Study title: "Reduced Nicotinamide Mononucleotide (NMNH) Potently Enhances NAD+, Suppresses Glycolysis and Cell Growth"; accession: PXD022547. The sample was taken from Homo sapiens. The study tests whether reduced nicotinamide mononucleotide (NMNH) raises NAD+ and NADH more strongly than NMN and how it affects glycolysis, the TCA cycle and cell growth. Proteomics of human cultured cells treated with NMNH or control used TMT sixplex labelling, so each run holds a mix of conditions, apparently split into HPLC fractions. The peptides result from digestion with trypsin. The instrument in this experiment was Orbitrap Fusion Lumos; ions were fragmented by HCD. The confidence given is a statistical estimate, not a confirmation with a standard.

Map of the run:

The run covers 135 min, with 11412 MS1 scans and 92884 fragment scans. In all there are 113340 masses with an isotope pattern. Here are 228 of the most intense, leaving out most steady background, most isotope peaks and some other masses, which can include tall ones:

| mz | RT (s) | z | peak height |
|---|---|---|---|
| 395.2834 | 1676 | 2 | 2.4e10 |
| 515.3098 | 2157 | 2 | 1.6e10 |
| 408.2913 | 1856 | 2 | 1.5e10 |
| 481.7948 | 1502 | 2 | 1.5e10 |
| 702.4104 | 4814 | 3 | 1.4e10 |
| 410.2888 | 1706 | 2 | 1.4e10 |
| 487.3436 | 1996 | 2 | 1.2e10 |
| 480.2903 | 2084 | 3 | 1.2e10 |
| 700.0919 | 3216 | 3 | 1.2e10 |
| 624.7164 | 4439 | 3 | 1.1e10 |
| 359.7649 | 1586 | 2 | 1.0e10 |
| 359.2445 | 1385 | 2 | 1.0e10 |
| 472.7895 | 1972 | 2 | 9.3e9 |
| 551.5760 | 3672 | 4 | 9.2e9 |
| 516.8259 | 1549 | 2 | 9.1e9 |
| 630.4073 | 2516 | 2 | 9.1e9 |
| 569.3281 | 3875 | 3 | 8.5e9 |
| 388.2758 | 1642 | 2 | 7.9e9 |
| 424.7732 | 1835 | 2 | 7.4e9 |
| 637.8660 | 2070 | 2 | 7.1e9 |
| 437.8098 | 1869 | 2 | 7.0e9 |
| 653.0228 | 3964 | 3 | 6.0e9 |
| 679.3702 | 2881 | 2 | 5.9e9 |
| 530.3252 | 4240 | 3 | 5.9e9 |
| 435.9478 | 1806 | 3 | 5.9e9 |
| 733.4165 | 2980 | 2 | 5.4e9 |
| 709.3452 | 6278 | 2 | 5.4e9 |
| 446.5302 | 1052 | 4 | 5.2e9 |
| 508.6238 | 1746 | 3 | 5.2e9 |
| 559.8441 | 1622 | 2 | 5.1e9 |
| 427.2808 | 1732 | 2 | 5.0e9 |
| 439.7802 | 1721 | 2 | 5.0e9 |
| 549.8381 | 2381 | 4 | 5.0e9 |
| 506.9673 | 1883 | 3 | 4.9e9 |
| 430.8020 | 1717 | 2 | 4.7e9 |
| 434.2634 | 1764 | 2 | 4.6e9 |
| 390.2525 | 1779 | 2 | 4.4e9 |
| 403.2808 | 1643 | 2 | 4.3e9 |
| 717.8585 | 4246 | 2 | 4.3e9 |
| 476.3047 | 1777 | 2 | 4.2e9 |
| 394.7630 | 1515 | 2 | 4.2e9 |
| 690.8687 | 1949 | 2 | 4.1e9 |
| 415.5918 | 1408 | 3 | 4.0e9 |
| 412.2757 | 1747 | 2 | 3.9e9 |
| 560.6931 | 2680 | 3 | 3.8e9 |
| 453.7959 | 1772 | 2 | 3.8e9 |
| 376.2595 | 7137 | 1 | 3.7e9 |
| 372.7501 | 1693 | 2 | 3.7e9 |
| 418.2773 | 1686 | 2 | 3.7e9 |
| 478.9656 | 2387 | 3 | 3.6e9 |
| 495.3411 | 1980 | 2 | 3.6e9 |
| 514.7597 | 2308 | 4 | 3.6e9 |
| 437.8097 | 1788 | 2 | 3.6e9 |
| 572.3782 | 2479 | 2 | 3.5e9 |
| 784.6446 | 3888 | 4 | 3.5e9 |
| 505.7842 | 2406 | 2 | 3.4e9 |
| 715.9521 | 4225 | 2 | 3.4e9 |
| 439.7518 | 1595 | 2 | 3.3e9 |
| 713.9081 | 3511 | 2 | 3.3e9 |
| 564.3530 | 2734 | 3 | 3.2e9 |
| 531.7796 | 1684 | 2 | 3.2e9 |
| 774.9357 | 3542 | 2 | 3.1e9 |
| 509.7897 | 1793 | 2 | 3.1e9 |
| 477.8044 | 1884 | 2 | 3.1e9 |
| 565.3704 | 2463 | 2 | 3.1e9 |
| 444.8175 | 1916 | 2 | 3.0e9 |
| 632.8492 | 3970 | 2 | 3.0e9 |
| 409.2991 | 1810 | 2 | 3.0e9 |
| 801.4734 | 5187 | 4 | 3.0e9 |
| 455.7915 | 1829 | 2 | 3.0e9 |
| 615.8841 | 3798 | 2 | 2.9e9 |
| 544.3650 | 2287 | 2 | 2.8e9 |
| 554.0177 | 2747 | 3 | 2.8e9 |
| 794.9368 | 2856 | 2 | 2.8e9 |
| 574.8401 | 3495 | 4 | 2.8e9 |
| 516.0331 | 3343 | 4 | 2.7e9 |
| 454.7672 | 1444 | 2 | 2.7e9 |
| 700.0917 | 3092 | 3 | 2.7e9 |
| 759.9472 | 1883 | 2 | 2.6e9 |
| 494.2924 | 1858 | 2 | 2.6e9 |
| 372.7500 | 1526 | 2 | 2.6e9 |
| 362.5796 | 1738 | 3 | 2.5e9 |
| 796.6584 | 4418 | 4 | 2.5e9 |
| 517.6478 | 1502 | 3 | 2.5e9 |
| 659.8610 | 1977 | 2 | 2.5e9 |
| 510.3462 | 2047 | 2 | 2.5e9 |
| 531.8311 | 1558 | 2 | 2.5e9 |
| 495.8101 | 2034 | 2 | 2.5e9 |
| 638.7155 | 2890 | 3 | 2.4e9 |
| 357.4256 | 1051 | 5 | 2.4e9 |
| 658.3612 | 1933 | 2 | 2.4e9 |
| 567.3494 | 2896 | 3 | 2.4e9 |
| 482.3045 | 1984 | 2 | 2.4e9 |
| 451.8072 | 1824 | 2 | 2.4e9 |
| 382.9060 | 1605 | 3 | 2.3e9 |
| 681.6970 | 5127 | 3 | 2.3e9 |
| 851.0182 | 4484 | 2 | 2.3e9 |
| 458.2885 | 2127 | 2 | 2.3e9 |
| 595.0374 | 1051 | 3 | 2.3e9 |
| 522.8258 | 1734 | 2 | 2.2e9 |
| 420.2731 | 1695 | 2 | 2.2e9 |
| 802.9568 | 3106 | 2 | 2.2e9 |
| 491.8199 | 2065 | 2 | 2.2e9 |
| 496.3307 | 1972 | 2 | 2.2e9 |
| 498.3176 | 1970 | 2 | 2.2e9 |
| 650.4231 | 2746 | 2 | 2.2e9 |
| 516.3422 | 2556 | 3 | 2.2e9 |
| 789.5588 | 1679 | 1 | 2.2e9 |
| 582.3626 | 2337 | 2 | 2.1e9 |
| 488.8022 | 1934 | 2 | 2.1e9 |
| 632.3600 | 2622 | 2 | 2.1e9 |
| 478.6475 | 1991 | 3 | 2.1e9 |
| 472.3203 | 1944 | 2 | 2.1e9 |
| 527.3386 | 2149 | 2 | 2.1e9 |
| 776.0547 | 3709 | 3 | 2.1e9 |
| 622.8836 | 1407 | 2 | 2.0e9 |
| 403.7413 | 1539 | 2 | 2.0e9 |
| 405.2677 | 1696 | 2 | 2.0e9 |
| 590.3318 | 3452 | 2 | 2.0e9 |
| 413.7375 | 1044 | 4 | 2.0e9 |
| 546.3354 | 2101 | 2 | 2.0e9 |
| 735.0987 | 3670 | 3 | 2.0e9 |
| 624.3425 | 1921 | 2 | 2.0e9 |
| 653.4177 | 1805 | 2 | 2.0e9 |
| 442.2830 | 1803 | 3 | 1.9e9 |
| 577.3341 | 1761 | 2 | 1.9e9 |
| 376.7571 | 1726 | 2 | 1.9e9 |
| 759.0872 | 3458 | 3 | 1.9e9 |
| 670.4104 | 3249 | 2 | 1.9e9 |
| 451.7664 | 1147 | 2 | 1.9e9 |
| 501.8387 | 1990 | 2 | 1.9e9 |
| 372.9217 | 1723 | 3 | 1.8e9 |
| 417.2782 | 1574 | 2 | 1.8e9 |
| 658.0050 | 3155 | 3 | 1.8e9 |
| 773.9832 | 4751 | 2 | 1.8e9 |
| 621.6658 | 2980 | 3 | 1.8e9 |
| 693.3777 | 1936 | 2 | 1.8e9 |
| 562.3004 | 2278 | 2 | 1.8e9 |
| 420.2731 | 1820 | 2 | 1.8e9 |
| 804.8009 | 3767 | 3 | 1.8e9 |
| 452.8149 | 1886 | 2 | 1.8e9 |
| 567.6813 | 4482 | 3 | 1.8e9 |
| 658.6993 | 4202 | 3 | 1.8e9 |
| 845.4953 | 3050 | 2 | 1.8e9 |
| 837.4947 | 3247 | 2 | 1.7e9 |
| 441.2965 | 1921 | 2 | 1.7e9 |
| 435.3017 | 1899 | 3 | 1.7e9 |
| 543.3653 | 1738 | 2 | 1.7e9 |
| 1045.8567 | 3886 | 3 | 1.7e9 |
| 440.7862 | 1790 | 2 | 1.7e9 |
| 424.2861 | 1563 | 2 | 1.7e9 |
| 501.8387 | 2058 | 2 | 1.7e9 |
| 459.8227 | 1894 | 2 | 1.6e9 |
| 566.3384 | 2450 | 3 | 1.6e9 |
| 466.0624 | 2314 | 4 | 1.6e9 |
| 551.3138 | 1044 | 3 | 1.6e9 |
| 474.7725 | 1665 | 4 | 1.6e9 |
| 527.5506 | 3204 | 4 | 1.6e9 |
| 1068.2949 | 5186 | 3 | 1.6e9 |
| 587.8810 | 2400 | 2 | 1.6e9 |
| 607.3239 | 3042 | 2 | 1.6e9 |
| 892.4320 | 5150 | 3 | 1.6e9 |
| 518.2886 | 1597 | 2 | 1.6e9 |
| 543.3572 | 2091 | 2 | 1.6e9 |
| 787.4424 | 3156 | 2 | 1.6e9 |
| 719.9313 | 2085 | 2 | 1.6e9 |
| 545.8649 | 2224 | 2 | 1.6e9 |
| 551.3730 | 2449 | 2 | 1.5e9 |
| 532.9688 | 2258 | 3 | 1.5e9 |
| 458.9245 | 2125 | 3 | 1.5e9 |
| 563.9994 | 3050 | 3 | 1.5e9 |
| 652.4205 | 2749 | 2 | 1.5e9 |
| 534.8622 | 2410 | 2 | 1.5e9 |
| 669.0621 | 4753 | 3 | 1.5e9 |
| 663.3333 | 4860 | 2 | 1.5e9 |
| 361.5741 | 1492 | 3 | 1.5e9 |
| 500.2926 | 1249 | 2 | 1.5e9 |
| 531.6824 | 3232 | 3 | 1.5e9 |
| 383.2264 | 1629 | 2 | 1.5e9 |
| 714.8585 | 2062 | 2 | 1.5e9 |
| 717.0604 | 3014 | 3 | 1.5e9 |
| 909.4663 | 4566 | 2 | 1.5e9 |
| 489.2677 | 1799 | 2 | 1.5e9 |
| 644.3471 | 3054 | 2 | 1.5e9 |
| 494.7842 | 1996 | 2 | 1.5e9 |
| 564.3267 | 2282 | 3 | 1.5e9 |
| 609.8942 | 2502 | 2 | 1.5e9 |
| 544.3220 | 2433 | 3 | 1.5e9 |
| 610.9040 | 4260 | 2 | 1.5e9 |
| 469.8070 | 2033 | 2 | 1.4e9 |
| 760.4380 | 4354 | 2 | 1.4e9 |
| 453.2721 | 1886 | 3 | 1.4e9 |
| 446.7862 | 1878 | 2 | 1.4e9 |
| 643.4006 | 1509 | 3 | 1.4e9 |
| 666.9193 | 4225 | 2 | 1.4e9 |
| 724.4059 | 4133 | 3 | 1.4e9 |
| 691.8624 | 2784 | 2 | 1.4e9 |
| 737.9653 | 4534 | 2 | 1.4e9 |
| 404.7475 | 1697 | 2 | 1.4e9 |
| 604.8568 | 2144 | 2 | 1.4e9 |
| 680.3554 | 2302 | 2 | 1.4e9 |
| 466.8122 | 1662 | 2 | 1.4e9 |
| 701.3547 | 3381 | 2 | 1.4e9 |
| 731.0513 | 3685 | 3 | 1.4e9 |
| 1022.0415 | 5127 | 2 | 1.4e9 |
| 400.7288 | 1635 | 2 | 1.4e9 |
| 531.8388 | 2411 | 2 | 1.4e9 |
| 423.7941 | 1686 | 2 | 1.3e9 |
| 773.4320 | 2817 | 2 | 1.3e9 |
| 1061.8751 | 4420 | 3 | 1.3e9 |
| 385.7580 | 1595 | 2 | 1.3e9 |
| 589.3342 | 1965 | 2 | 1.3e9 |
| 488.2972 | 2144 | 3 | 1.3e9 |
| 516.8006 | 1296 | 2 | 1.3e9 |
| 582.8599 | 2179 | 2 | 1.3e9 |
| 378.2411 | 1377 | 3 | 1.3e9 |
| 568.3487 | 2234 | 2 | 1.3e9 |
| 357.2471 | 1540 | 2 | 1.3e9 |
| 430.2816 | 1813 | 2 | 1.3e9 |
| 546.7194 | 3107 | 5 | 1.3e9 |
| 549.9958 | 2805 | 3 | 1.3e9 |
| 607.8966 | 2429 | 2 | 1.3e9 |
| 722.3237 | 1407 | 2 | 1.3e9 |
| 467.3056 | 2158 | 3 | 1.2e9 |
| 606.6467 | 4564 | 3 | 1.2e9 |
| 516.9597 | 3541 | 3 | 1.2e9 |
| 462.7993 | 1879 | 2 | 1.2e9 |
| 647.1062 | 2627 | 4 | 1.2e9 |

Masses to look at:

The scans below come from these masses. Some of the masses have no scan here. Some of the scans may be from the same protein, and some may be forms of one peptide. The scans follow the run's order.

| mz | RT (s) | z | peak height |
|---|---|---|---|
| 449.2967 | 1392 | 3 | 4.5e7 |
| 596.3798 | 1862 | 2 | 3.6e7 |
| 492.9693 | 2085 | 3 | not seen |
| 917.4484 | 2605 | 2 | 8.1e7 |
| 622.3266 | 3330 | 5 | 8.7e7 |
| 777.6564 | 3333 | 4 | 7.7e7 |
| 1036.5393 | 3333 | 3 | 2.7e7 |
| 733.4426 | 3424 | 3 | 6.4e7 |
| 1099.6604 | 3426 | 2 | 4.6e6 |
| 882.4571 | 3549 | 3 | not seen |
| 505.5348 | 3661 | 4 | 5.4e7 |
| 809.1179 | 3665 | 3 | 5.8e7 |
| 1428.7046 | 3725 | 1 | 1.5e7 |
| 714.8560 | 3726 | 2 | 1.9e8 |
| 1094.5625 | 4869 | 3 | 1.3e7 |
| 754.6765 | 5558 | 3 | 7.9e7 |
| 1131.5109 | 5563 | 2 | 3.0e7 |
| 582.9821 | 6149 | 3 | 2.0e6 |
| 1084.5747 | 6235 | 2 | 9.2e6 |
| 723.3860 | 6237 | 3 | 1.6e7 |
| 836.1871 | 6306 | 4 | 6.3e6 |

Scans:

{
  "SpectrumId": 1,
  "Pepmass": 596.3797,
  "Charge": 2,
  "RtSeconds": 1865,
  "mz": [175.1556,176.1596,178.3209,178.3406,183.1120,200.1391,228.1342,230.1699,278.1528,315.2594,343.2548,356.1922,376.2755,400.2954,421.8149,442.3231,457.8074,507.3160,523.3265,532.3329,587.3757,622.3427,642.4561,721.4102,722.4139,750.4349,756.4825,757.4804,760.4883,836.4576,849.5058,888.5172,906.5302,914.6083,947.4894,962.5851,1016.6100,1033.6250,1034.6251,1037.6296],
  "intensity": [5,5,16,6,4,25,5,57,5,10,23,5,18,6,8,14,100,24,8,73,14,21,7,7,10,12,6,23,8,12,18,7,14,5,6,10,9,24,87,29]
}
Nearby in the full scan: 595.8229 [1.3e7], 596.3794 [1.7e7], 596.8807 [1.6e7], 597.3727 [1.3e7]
Leading candidate: (tmt)-LVATAMK(tmt) (long shot)
What each peak is: 230.1699: intact tag, 507.3160: y2, 343.2548: b1, 849.5058: y6, 376.2755: y1, 587.3757: parent-H2O++, 442.3231: b2, 750.4349: y5, 315.2594: a1

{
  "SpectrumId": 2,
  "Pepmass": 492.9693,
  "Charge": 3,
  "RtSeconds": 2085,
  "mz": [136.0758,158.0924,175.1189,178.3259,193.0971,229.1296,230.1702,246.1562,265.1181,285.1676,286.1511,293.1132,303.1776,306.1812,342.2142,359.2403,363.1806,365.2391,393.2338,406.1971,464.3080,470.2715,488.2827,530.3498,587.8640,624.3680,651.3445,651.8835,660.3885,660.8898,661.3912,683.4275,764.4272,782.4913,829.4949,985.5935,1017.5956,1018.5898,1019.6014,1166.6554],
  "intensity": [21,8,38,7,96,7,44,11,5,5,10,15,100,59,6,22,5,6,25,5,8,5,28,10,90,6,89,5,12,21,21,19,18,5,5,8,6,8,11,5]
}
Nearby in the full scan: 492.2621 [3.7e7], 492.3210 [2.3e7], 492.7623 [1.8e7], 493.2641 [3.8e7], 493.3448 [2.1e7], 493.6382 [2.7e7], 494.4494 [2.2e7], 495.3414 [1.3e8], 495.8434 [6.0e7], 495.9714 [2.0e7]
Leading candidate: (tmt)-YVPLK(tmt)DQR (near certain)
What each peak is: 303.1776: y2, 587.8640: b6++, 230.1702: intact tag, 175.1189: y1, 393.2338: b1, 136.0758: immonium Y, 683.4275: internal PLK(tmt)D, 286.1511: y2-NH3, 530.3498: b5++, 158.0924: y1-NH3, 985.5935: y6, 464.3080: a2, 365.2391: a1, 285.1676: y2-H2O, 651.8835: b7++

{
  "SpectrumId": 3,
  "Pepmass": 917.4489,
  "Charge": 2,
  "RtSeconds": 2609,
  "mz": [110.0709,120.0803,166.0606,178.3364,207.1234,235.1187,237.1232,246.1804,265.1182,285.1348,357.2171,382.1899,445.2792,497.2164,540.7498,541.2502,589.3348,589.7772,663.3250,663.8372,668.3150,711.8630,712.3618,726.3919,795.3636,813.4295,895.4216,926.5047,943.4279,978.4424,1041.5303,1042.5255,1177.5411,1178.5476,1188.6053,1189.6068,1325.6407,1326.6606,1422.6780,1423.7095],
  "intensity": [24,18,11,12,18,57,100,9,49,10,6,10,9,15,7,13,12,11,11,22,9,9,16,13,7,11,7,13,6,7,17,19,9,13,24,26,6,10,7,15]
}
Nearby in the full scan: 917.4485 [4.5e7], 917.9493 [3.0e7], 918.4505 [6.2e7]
Leading candidate: no reliable match

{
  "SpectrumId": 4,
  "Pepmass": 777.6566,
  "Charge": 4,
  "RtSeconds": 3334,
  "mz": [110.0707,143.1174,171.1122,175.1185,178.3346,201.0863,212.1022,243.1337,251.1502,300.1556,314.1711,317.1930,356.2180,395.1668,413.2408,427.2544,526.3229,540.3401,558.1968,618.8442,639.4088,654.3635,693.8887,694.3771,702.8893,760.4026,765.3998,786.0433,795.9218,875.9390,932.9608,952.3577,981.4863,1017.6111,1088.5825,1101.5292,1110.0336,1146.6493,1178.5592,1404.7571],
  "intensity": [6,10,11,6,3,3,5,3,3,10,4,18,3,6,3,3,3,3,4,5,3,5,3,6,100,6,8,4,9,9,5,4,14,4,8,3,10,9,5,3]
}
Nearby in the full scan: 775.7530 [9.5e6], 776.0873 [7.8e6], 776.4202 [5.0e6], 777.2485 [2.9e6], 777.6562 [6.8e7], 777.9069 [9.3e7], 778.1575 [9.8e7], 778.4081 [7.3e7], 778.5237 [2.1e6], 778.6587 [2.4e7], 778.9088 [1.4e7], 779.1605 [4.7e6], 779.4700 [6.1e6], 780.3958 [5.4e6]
Leading candidate: VAELLLLHGAEPNC(cam)ADPATLTRPVHDAAR (near certain)
What each peak is: 702.8893: y13++, 317.1930: y3, 981.4863: y18++, 171.1122: b2, 1110.0336: y21++, 143.1174: a2, 300.1556: b3, 1146.6493: b11, 795.9218: y15++, 875.9390: y16++, 765.3998: y7, 110.0707: immonium H, 760.4026: y14++, 175.1185: y1, 395.1668: internal HGAE, 694.3771: y13-NH3++, 618.8442: y11++, 654.3635: y12++, 932.9608: y17++, 1178.5592: y22++, 212.1022: internal PN, 558.1968: internal PNC(cam)AD, 1017.6111: b10, 786.0433: y22+++, 314.1711: internal AEL, 526.3229: b5, 693.8887: y13-H2O++, 427.2544: internal AELL, 413.2408: b4, 251.1502: internal LH, 201.0863: internal AE, 356.2180: internal ELL, 1101.5292: y21-NH3++, 1404.7571: y13, 243.1337: internal EL, 639.4088: b6

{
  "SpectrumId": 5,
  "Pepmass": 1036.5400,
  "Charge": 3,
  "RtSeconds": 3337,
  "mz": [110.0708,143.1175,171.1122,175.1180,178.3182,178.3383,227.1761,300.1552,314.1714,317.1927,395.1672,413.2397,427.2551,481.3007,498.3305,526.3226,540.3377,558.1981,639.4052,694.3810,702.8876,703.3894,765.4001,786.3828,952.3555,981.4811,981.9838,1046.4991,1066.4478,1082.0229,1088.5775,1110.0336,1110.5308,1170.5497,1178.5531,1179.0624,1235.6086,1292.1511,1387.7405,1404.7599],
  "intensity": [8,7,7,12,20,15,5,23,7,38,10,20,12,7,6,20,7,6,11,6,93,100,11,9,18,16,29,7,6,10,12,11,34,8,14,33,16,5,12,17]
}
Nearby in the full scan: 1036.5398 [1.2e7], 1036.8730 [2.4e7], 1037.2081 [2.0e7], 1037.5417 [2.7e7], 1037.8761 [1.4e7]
The same neutral mass as scan 4, at another charge and at about the same time. The peaks in common include scan 4's y1, y3, y7, y13, y13++, y18++, y21++ and y22++.
Leading candidate: VAELLLLHGAEPNC(cam)ADPATLTRPVHDAAR (very likely)
What each peak is: 703.3894: y13++ iso1, 702.8876: y13++, 317.1927: y3, 1179.0624: y22++ iso1, 981.9838: y18++ iso1, 300.1552: b3, 413.2397: b4, 526.3226: b5, 1404.7599: y13, 981.4811: y18++, 1178.5531: y22++, 427.2551: internal AELL, 175.1180: y1, 1387.7405: y13-NH3, 1110.0336: y21++, 639.4052: b6, 765.4001: y7, 395.1672: internal HGAE, 110.0708: immonium H, 314.1714: internal AEL, 171.1122: b2, 143.1175: a2, 694.3810: y13-NH3++, 558.1981: internal PNC(cam)AD, 498.3305: a5, 227.1761: internal LL

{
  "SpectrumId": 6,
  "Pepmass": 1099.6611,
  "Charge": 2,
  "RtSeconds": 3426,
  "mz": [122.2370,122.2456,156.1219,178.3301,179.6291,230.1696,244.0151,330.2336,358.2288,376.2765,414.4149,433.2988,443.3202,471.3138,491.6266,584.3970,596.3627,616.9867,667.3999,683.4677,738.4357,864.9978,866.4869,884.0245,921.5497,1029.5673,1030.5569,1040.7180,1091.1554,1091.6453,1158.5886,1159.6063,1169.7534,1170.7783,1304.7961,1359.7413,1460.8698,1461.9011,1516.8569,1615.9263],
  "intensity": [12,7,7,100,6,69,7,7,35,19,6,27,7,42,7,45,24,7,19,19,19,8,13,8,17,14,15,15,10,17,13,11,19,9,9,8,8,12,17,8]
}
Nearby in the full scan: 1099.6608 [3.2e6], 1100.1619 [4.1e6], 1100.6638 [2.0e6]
Leading candidate: (tmt)-QLIVK(tmt)EYQAAYGK(tmt) (near certain)
What each peak is: 230.1696: intact tag, 584.3970: b3, 471.3138: b2, 358.2288: b1, 433.2988: y2, 596.3627: y3, 738.4357: y5, 376.2765: y1, 667.3999: y4, 1169.7534: b6, 683.4677: b4, 1040.7180: b5, 1029.5673: y7, 866.4869: y6, 1158.5886: y8, 1091.1554: parent-NH3++, 1460.8698: b8, 443.3202: a2, 330.2336: a1

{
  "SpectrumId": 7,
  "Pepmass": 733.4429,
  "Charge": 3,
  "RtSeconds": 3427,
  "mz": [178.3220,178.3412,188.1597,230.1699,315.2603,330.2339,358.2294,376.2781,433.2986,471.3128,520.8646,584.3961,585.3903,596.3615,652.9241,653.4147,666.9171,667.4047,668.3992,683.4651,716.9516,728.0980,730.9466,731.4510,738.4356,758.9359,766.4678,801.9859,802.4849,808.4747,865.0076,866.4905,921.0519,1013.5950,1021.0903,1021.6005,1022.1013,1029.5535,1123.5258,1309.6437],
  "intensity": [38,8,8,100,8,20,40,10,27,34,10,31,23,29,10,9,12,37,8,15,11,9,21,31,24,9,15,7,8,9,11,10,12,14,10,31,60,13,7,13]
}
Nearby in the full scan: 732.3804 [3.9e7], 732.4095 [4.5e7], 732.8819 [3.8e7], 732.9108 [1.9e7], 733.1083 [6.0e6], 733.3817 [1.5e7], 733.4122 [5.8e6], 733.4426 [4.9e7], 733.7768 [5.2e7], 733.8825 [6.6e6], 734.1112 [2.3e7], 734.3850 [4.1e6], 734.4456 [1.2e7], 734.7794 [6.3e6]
Same neutral mass as scan 6, at another charge and at about the same time. Shared peaks include that scan's b4, y1, y2, y3, y4, y5, y6 and y7.
Leading candidate: (tmt)-QLIVK(tmt)EYQAAYGK(tmt) (near certain)
What each peak is: 230.1699: intact tag, 358.2294: b1, 667.4047: y4, 471.3128: b2, 731.4510: b8++ iso1, 584.3961: b3, 596.3615: y3, 433.2986: y2, 738.4356: y5, 585.3903: b6++, 730.9466: b8++, 330.2339: a1, 766.4678: b9++, 683.4651: b4, 1029.5535: y7, 666.9171: b7++, 921.0519: y12++, 520.8646: b5++, 376.2781: y1, 866.4905: y6, 802.4849: b10++ iso1, 801.9859: b10++

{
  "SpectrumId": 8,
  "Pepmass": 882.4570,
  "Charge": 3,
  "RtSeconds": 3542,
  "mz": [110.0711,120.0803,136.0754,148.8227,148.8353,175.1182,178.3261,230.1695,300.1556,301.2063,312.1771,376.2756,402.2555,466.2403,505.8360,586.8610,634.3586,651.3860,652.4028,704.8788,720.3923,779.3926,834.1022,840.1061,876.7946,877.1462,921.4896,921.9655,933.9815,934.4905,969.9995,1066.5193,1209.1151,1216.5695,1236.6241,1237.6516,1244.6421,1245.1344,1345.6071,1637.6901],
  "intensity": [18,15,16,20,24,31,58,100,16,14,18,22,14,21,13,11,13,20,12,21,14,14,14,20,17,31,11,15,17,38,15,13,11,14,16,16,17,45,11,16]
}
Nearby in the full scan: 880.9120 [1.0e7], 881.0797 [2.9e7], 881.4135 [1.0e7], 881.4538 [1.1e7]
Leading candidate: (tmt)-ATLHK(tmt)YEESYGEALEGFSR (very likely)
What each peak is: 230.1695: intact tag, 175.1182: y1, 466.2403: y4, 651.3860: b7++, 110.0711: immonium H, 933.9815: b12++, 136.0754: immonium Y, 300.1556: internal LEG, 120.0803: immonium F, 402.2555: b2, 301.2063: b1, 779.3926: y7, 652.4028: b4, 586.8610: b6++

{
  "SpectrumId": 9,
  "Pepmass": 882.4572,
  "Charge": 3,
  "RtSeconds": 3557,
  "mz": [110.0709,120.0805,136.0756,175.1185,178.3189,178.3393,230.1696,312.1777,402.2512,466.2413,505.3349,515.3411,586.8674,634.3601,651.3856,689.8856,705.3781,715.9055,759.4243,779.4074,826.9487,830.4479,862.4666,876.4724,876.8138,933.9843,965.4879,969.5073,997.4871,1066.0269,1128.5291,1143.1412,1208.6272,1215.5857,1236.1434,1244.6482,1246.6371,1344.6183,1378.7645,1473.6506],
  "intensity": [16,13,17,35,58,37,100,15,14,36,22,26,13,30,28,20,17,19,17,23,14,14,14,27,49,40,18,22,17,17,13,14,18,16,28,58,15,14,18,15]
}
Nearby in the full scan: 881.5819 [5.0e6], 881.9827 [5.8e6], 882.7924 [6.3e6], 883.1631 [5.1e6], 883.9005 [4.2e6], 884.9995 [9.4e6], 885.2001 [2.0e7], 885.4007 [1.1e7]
The same precursor as scan 8 and at about the same time. Shared peaks include that scan's b2, b6++, b7++, b12++, y1, y4 and y7.
Leading candidate: (tmt)-ATLHK(tmt)YEESYGEALEGFSR (near certain)
What each peak is: 230.1696: intact tag, 876.8138: parent-H2O+++ iso1, 933.9843: b12++, 466.2413: y4, 175.1185: y1, 1236.1434: b18++, 651.3856: b7++, 876.4724: parent-H2O+++, 515.3411: b3, 779.4074: y7, 505.3349: b5++, 969.5073: b13++, 715.9055: b8++, 965.4879: y9, 759.4243: b9++, 997.4871: y15++, 136.0756: immonium Y, 1066.0269: y16++, 1215.5857: y11, 110.0709: immonium H, 1473.6506: y13, 1344.6183: y12, 402.2512: b2, 1128.5291: y10, 120.0805: immonium F, 586.8674: b6++

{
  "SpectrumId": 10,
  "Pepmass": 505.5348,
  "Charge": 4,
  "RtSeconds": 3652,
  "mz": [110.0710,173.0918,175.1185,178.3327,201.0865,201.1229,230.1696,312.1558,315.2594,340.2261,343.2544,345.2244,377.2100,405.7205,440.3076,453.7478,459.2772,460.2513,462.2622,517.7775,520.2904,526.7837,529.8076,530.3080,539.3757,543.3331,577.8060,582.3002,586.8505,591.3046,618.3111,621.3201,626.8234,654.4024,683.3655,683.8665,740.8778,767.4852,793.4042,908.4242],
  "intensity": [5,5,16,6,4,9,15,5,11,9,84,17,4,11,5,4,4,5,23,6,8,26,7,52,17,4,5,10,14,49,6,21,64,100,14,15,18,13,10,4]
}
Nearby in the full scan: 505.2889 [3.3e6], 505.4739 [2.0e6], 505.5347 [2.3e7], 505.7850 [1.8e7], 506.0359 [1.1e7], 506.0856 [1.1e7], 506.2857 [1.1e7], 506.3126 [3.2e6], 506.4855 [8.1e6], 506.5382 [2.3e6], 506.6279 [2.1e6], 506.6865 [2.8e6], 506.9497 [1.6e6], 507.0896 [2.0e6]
Leading candidate: (tmt)-LPVDLAEELGHRDVAR (near certain)
What each peak is: 654.4024: b4, 343.2544: b1, 626.8234: y11++, 591.3046: y10++, 526.7837: y9++, 462.2622: y8++, 740.8778: y13++, 539.3757: b3, 345.2244: y3, 175.1185: y1, 230.1696: intact tag, 683.8665: y12++ iso1, 683.3655: y12++, 767.4852: b5, 405.7205: y7++, 315.2594: a1, 582.3002: y10-H2O++, 793.4042: y7-NH3, 517.7775: y9-H2O++, 618.3111: y11-NH3++, 173.0918: internal AE-CO, 110.0710: immonium H, 460.2513: y4, 312.1558: internal PVD, 440.3076: b2, 377.2100: y6++, 201.0865: internal AE, 453.7478: y8-NH3++

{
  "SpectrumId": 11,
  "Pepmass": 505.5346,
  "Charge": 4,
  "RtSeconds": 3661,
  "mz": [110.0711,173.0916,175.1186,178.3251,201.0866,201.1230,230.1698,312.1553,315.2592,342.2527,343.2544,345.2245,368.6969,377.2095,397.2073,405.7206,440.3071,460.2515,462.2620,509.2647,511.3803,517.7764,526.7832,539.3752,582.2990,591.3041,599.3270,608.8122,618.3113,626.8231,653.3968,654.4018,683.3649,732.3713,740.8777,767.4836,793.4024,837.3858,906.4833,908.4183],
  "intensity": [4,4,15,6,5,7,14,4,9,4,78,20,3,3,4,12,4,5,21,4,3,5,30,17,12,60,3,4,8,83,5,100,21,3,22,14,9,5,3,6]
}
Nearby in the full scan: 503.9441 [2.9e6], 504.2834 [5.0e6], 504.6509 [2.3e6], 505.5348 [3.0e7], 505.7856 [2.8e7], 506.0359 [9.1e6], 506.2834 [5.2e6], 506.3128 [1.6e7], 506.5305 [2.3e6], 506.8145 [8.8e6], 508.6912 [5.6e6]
The same precursor as scan 10 and at about the same time. Shared peaks include that scan's y6++, y7++, y8++, y9++, y10++, y11++, y12++ and y13++.
Leading candidate: (tmt)-LPVDLAEELGHRDVAR (near certain)
What each peak is: 654.4018: b4, 626.8231: y11++, 343.2544: b1, 591.3041: y10++, 526.7832: y9++, 740.8777: y13++, 462.2620: y8++, 683.3649: y12++, 345.2245: y3, 539.3752: b3, 175.1186: y1, 767.4836: b5, 230.1698: intact tag, 405.7206: y7++, 582.2990: y10-H2O++, 315.2592: a1, 793.4024: y7-NH3, 618.3113: y11-NH3++, 460.2515: y4, 517.7764: y9-H2O++, 201.0866: internal AE, 440.3071: b2, 312.1553: internal PVD, 397.2073: y7-NH3++, 173.0916: internal AE-CO, 110.0711: immonium H, 368.6969: y6-NH3++, 377.2095: y6++, 906.4833: y8-NH3, 511.3803: a3, 732.3713: y13-NH3++, 599.3270: y5-NH3

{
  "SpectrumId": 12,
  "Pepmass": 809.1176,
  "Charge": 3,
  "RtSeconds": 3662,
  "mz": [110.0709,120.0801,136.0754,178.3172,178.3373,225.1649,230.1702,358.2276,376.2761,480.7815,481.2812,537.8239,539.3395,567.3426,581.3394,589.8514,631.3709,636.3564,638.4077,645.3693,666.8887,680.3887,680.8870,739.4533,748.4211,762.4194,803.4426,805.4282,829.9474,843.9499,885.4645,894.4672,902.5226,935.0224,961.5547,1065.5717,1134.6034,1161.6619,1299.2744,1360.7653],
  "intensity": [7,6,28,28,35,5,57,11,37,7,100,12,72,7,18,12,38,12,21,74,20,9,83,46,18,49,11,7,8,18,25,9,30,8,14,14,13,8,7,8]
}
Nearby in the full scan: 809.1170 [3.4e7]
Leading candidate: (tmt)-QMK(tmt)DISQAYYTVYK(tmt) (near certain)
What each peak is: 481.2812: b4++, 680.8870: b8++, 645.3693: b7++, 539.3395: y2, 230.1702: intact tag, 762.4194: b9++, 739.4533: y4, 376.2761: y1, 902.5226: y5, 136.0754: immonium Y, 885.4645: b11-H2O++, 638.4077: y3, 581.3394: b6++, 843.9499: b10++, 961.5547: b4, 537.8239: b5++, 803.4426: parent-NH3+++, 358.2276: b1, 894.4672: b11++, 1360.7653: b8, 1161.6619: b6

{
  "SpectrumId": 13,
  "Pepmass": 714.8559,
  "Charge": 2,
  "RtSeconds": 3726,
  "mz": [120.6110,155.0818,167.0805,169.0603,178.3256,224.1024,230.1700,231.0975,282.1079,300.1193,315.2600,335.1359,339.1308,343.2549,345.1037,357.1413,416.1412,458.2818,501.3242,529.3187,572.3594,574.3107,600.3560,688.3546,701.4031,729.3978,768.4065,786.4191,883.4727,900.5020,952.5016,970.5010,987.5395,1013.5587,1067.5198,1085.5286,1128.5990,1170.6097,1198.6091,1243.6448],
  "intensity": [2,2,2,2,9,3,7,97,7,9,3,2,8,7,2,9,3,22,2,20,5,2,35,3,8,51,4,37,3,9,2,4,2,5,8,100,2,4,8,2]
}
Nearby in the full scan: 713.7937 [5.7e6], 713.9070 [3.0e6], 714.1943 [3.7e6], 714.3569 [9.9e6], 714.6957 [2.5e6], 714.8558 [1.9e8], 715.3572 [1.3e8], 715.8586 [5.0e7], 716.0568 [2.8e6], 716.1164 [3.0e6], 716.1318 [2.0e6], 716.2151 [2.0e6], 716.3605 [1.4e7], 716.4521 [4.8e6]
Leading candidate: (tmt)-IDAAEGPSDIPD (near certain)
What each peak is: 1085.5286: b9, 231.0975: y2, 729.3978: b5, 786.4191: b6, 600.3560: b4, 458.2818: b2, 529.3187: b3, 357.1413: internal GPSD, 300.1193: internal PSD, 1067.5198: b9-H2O, 701.4031: a5, 1198.6091: b10, 230.1700: intact tag, 343.2549: b1, 282.1079: internal PSD-H2O, 572.3594: a4, 768.4065: b6-H2O, 970.5010: b8, 315.2600: a1, 883.4727: b7, 155.0818: internal GP, 501.3242: a3, 952.5016: b8-H2O

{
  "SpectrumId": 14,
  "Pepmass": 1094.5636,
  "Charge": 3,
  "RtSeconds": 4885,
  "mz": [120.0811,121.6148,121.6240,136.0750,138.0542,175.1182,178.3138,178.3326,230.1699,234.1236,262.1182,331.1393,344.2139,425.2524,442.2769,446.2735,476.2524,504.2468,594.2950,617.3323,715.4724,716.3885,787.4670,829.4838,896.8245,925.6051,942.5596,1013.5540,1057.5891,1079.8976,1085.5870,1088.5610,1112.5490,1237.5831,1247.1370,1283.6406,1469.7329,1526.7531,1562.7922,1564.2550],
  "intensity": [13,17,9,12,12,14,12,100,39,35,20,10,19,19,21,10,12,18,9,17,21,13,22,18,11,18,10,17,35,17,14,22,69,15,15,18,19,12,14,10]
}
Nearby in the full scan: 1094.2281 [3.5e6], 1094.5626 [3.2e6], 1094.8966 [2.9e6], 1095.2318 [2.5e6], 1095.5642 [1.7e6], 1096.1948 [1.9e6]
Leading candidate: no confident match
A peptide near this m/z would explain some peaks: (tmt)-NC(cam)IVLIDSTPYRQWYESHYALPLGR [z=3] - 175.1182: y1, 442.2769: y4, 504.2468: b2, 617.3323: b3, 829.4838: b5, 942.5596: b6, 1013.5540: y9, 1057.5891: b7

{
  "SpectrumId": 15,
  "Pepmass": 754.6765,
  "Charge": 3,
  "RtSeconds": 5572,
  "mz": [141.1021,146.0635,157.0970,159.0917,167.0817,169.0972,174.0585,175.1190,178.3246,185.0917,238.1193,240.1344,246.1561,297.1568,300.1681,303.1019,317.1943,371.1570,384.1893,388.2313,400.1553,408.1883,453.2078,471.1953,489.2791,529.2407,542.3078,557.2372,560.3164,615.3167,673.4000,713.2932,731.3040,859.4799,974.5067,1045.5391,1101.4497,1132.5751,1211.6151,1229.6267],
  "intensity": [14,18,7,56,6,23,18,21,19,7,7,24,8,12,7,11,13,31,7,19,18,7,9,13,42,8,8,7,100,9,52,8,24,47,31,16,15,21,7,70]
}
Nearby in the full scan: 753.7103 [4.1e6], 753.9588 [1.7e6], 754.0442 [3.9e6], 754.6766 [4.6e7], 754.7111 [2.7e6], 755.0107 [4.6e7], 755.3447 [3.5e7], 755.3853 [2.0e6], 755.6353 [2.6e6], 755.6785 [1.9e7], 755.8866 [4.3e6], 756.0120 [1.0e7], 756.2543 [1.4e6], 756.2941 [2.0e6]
Leading candidate: (ac)-MEPAAGSSMEPSADWLATAAAR (near certain)
What each peak is: 560.3164: y6, 1229.6267: y12, 159.0917: immonium W, 673.4000: y7, 859.4799: y8, 489.2791: y5, 974.5067: y9, 371.1570: internal PSAD, 240.1344: internal PAA, 169.0972: internal PA, 1132.5751: y11, 175.1190: y1, 388.2313: y4, 174.0585: b1, 146.0635: a1, 400.1553: b3, 1045.5391: y10, 141.1021: internal PA-CO, 317.1943: y3, 471.1953: b4, 297.1568: internal PAAG, 303.1019: b2, 615.3167: y12++, 542.3078: y6-H2O, 246.1561: y2, 384.1893: internal PAAGS, 157.0970: internal PS-CO, 300.1681: y3-NH3, 557.2372: internal PSADW, 1211.6151: y12-H2O, 185.0917: internal PS, 167.0817: internal PS-H2O

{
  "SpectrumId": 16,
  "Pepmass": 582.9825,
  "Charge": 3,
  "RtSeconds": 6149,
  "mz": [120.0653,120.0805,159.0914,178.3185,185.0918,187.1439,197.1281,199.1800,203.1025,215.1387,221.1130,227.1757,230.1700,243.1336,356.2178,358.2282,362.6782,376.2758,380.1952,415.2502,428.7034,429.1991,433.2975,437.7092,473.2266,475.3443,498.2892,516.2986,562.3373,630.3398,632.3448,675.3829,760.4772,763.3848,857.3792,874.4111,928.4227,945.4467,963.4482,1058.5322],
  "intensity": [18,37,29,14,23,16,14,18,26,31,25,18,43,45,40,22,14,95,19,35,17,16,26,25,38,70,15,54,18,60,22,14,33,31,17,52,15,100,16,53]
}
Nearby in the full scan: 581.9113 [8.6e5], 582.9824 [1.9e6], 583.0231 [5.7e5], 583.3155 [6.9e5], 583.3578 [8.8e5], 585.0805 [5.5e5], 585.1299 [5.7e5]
Leading candidate: (tmt)-GAGTNEDALIEILTT (near certain)
What each peak is: 945.4467: b8, 630.3398: b5, 516.2986: b4, 1058.5322: b9, 874.4111: b7, 230.1700: intact tag, 356.2178: internal LIE, 415.2502: b3, 203.1025: y2-H2O, 221.1130: y2, 358.2282: b2, 120.0653: y1, 857.3792: b7-NH3, 429.1991: internal EDAL, 928.4227: b8-NH3, 498.2892: b4-H2O

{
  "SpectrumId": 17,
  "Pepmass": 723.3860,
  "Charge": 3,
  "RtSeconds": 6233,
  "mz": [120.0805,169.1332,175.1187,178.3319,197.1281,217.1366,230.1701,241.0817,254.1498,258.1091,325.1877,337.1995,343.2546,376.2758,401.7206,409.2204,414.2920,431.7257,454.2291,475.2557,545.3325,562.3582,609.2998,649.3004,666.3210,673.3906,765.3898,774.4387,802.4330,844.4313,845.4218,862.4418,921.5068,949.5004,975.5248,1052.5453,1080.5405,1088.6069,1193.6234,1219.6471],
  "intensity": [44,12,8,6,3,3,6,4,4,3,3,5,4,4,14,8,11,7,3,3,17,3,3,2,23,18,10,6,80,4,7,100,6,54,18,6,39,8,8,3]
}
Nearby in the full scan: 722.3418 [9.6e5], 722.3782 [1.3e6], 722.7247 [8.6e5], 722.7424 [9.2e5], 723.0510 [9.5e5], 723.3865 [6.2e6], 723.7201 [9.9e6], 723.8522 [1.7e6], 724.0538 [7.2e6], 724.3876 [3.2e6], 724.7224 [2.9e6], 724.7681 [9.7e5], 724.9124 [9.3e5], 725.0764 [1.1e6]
Leading candidate: (tmt)-LAMQEFMILPVGAESFR (near certain)
What each peak is: 862.4418: y8, 802.4330: b5, 949.5004: b6, 120.0805: immonium F, 1080.5405: b7, 666.3210: y6, 975.5248: y9, 673.3906: b4, 545.3325: b3, 169.1332: internal PV-CO, 414.2920: b2, 765.3898: y7, 175.1187: y1, 1088.6069: y10, 409.2204: y3, 1193.6234: b8, 431.7257: y8++, 845.4218: y8-NH3, 921.5068: a6, 230.1701: intact tag, 774.4387: a5, 1052.5453: a7, 343.2546: b1, 254.1498: internal PVG, 844.4313: y8-H2O, 197.1281: internal PV, 609.2998: y5, 1219.6471: y11, 258.1091: internal QE, 325.1877: internal PVGA, 454.2291: internal PVGAE, 649.3004: y6-NH3

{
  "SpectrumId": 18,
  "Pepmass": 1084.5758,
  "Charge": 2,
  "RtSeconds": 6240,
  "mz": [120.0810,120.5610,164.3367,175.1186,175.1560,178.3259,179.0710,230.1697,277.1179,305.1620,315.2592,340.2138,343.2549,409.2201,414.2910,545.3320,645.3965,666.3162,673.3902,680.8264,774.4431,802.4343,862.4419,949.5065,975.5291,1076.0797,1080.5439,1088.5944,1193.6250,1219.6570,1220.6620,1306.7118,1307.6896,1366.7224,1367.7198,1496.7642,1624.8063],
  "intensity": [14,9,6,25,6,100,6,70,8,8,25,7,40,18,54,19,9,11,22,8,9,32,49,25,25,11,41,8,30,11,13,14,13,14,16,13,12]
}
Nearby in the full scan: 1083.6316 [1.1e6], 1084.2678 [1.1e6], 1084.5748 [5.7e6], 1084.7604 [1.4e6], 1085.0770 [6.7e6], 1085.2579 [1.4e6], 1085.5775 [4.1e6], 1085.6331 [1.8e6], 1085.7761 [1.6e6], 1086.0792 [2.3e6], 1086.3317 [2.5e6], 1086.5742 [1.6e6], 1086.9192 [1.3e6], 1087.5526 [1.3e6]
The same neutral mass as scan 17, at another charge and at about the same time. The peaks in common include scan 17's b7, b8, y1, y3, y6, y8, y9 and y11.
Leading candidate: (tmt)-LAMQEFMILPVGAESFR (near certain)
What each peak is: 230.1697: intact tag, 414.2910: b2, 862.4419: y8, 1080.5439: b7, 343.2549: b1, 802.4343: b5, 1193.6250: b8, 175.1186: y1, 975.5291: y9, 315.2592: a1, 949.5065: b6, 673.3902: b4, 545.3320: b3, 409.2201: y3, 1367.7198: y12 iso1, 1306.7118: b9, 120.0810: immonium F, 1366.7224: y12, 1220.6620: y11 iso1, 666.3162: y6, 1219.6570: y11, 645.3965: a4, 774.4431: a5, 305.1620: y2-NH3, 277.1179: internal EF

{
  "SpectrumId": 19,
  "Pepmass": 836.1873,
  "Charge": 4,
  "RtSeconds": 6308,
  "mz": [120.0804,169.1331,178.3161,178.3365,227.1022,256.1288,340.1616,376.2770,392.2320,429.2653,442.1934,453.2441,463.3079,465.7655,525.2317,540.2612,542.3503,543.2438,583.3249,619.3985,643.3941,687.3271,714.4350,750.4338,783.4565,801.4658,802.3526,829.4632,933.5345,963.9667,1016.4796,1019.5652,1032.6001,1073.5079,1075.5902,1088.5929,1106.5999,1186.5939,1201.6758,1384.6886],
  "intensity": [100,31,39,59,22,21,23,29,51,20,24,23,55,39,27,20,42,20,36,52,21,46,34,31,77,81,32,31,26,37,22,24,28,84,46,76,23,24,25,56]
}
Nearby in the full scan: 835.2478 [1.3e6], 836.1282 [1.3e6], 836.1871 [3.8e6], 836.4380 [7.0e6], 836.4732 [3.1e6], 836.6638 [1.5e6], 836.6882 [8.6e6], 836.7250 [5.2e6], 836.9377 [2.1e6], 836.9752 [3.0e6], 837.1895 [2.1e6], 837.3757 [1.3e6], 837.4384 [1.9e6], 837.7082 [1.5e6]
Leading candidate: (tmt)-QALTASFASLPVPGTGETPTLGTLDFYMAR (near certain)
What each peak is: 120.0804: immonium F, 1073.5079: y9, 801.4658: b6, 783.4565: b6-H2O, 1088.5929: b9-H2O, 1384.6886: y12, 687.3271: y5, 542.3503: b3, 963.9667: y18++, 714.4350: b5, 802.3526: y6, 1201.6758: b10-H2O, 1186.5939: y10, 1019.5652: b8, 442.1934: internal PGTGE, 1106.5999: b9, 1016.4796: y8, 643.3941: b4, 256.1288: internal PGT, 540.2612: y4, 543.2438: internal PGTGET, 429.2653: b2

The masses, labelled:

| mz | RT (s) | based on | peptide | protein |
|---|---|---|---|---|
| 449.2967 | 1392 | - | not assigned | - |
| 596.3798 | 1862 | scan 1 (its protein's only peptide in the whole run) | (tmt)-LVATAMK(tmt) (only a guess) | DHRS4L1, if the peptide is right (rests on one peptide) |
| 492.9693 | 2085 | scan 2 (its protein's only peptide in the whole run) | (tmt)-YVPLK(tmt)DQR | PHKB (rests on one peptide) |
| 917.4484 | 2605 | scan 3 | not assigned | - |
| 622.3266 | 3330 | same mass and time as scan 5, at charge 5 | VAELLLLHGAEPNC(cam)ADPATLTRPVHDAAR | CDKN2A (or a close relative) |
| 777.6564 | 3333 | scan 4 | VAELLLLHGAEPNC(cam)ADPATLTRPVHDAAR | CDKN2A (or a close relative) |
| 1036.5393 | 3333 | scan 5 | VAELLLLHGAEPNC(cam)ADPATLTRPVHDAAR | CDKN2A (or a close relative) |
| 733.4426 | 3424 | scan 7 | (tmt)-QLIVK(tmt)EYQAAYGK(tmt) | ANXA3 |
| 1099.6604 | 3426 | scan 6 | (tmt)-QLIVK(tmt)EYQAAYGK(tmt) | ANXA3 |
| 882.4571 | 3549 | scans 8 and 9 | (tmt)-ATLHK(tmt)YEESYGEALEGFSR | TTC5 |
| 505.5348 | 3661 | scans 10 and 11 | (tmt)-LPVDLAEELGHRDVAR | CDKN2A |
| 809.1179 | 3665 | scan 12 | (tmt)-QMK(tmt)DISQAYYTVYK(tmt) | ANXA3 |
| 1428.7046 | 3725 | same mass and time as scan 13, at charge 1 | (tmt)-IDAAEGPSDIPD | CDKN2A |
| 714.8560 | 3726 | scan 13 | (tmt)-IDAAEGPSDIPD | CDKN2A |
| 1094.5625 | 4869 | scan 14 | not assigned | - |
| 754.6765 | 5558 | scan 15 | (ac)-MEPAAGSSMEPSADWLATAAAR | CDKN2A |
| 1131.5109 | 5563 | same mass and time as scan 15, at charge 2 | (ac)-MEPAAGSSMEPSADWLATAAAR | CDKN2A |
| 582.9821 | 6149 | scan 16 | (tmt)-GAGTNEDALIEILTT | ANXA3 |
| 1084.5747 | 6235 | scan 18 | (tmt)-LAMQEFMILPVGAESFR | ENO2 |
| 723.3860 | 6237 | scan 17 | (tmt)-LAMQEFMILPVGAESFR | ENO2 |
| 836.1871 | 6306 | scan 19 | (tmt)-QALTASFASLPVPGTGETPTLGTLDFYMAR | HMG20B |

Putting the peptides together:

- Scans 4, 5, 10, 11, 13 and 15: 4 peptides of Cyclin-dependent kinase inhibitor 2A (CDKN2A, P42771). These scans cover residues 1-22, 59-87, 113-128 and 145-156 of its 156 residues. 1 of the peptides could also come from a close relative.
- Scans 6, 7, 12 and 16: 3 peptides of Annexin A3 (ANXA3, P12429). These scans cover residues 54-66, 105-119 and 124-137 of its 323 residues.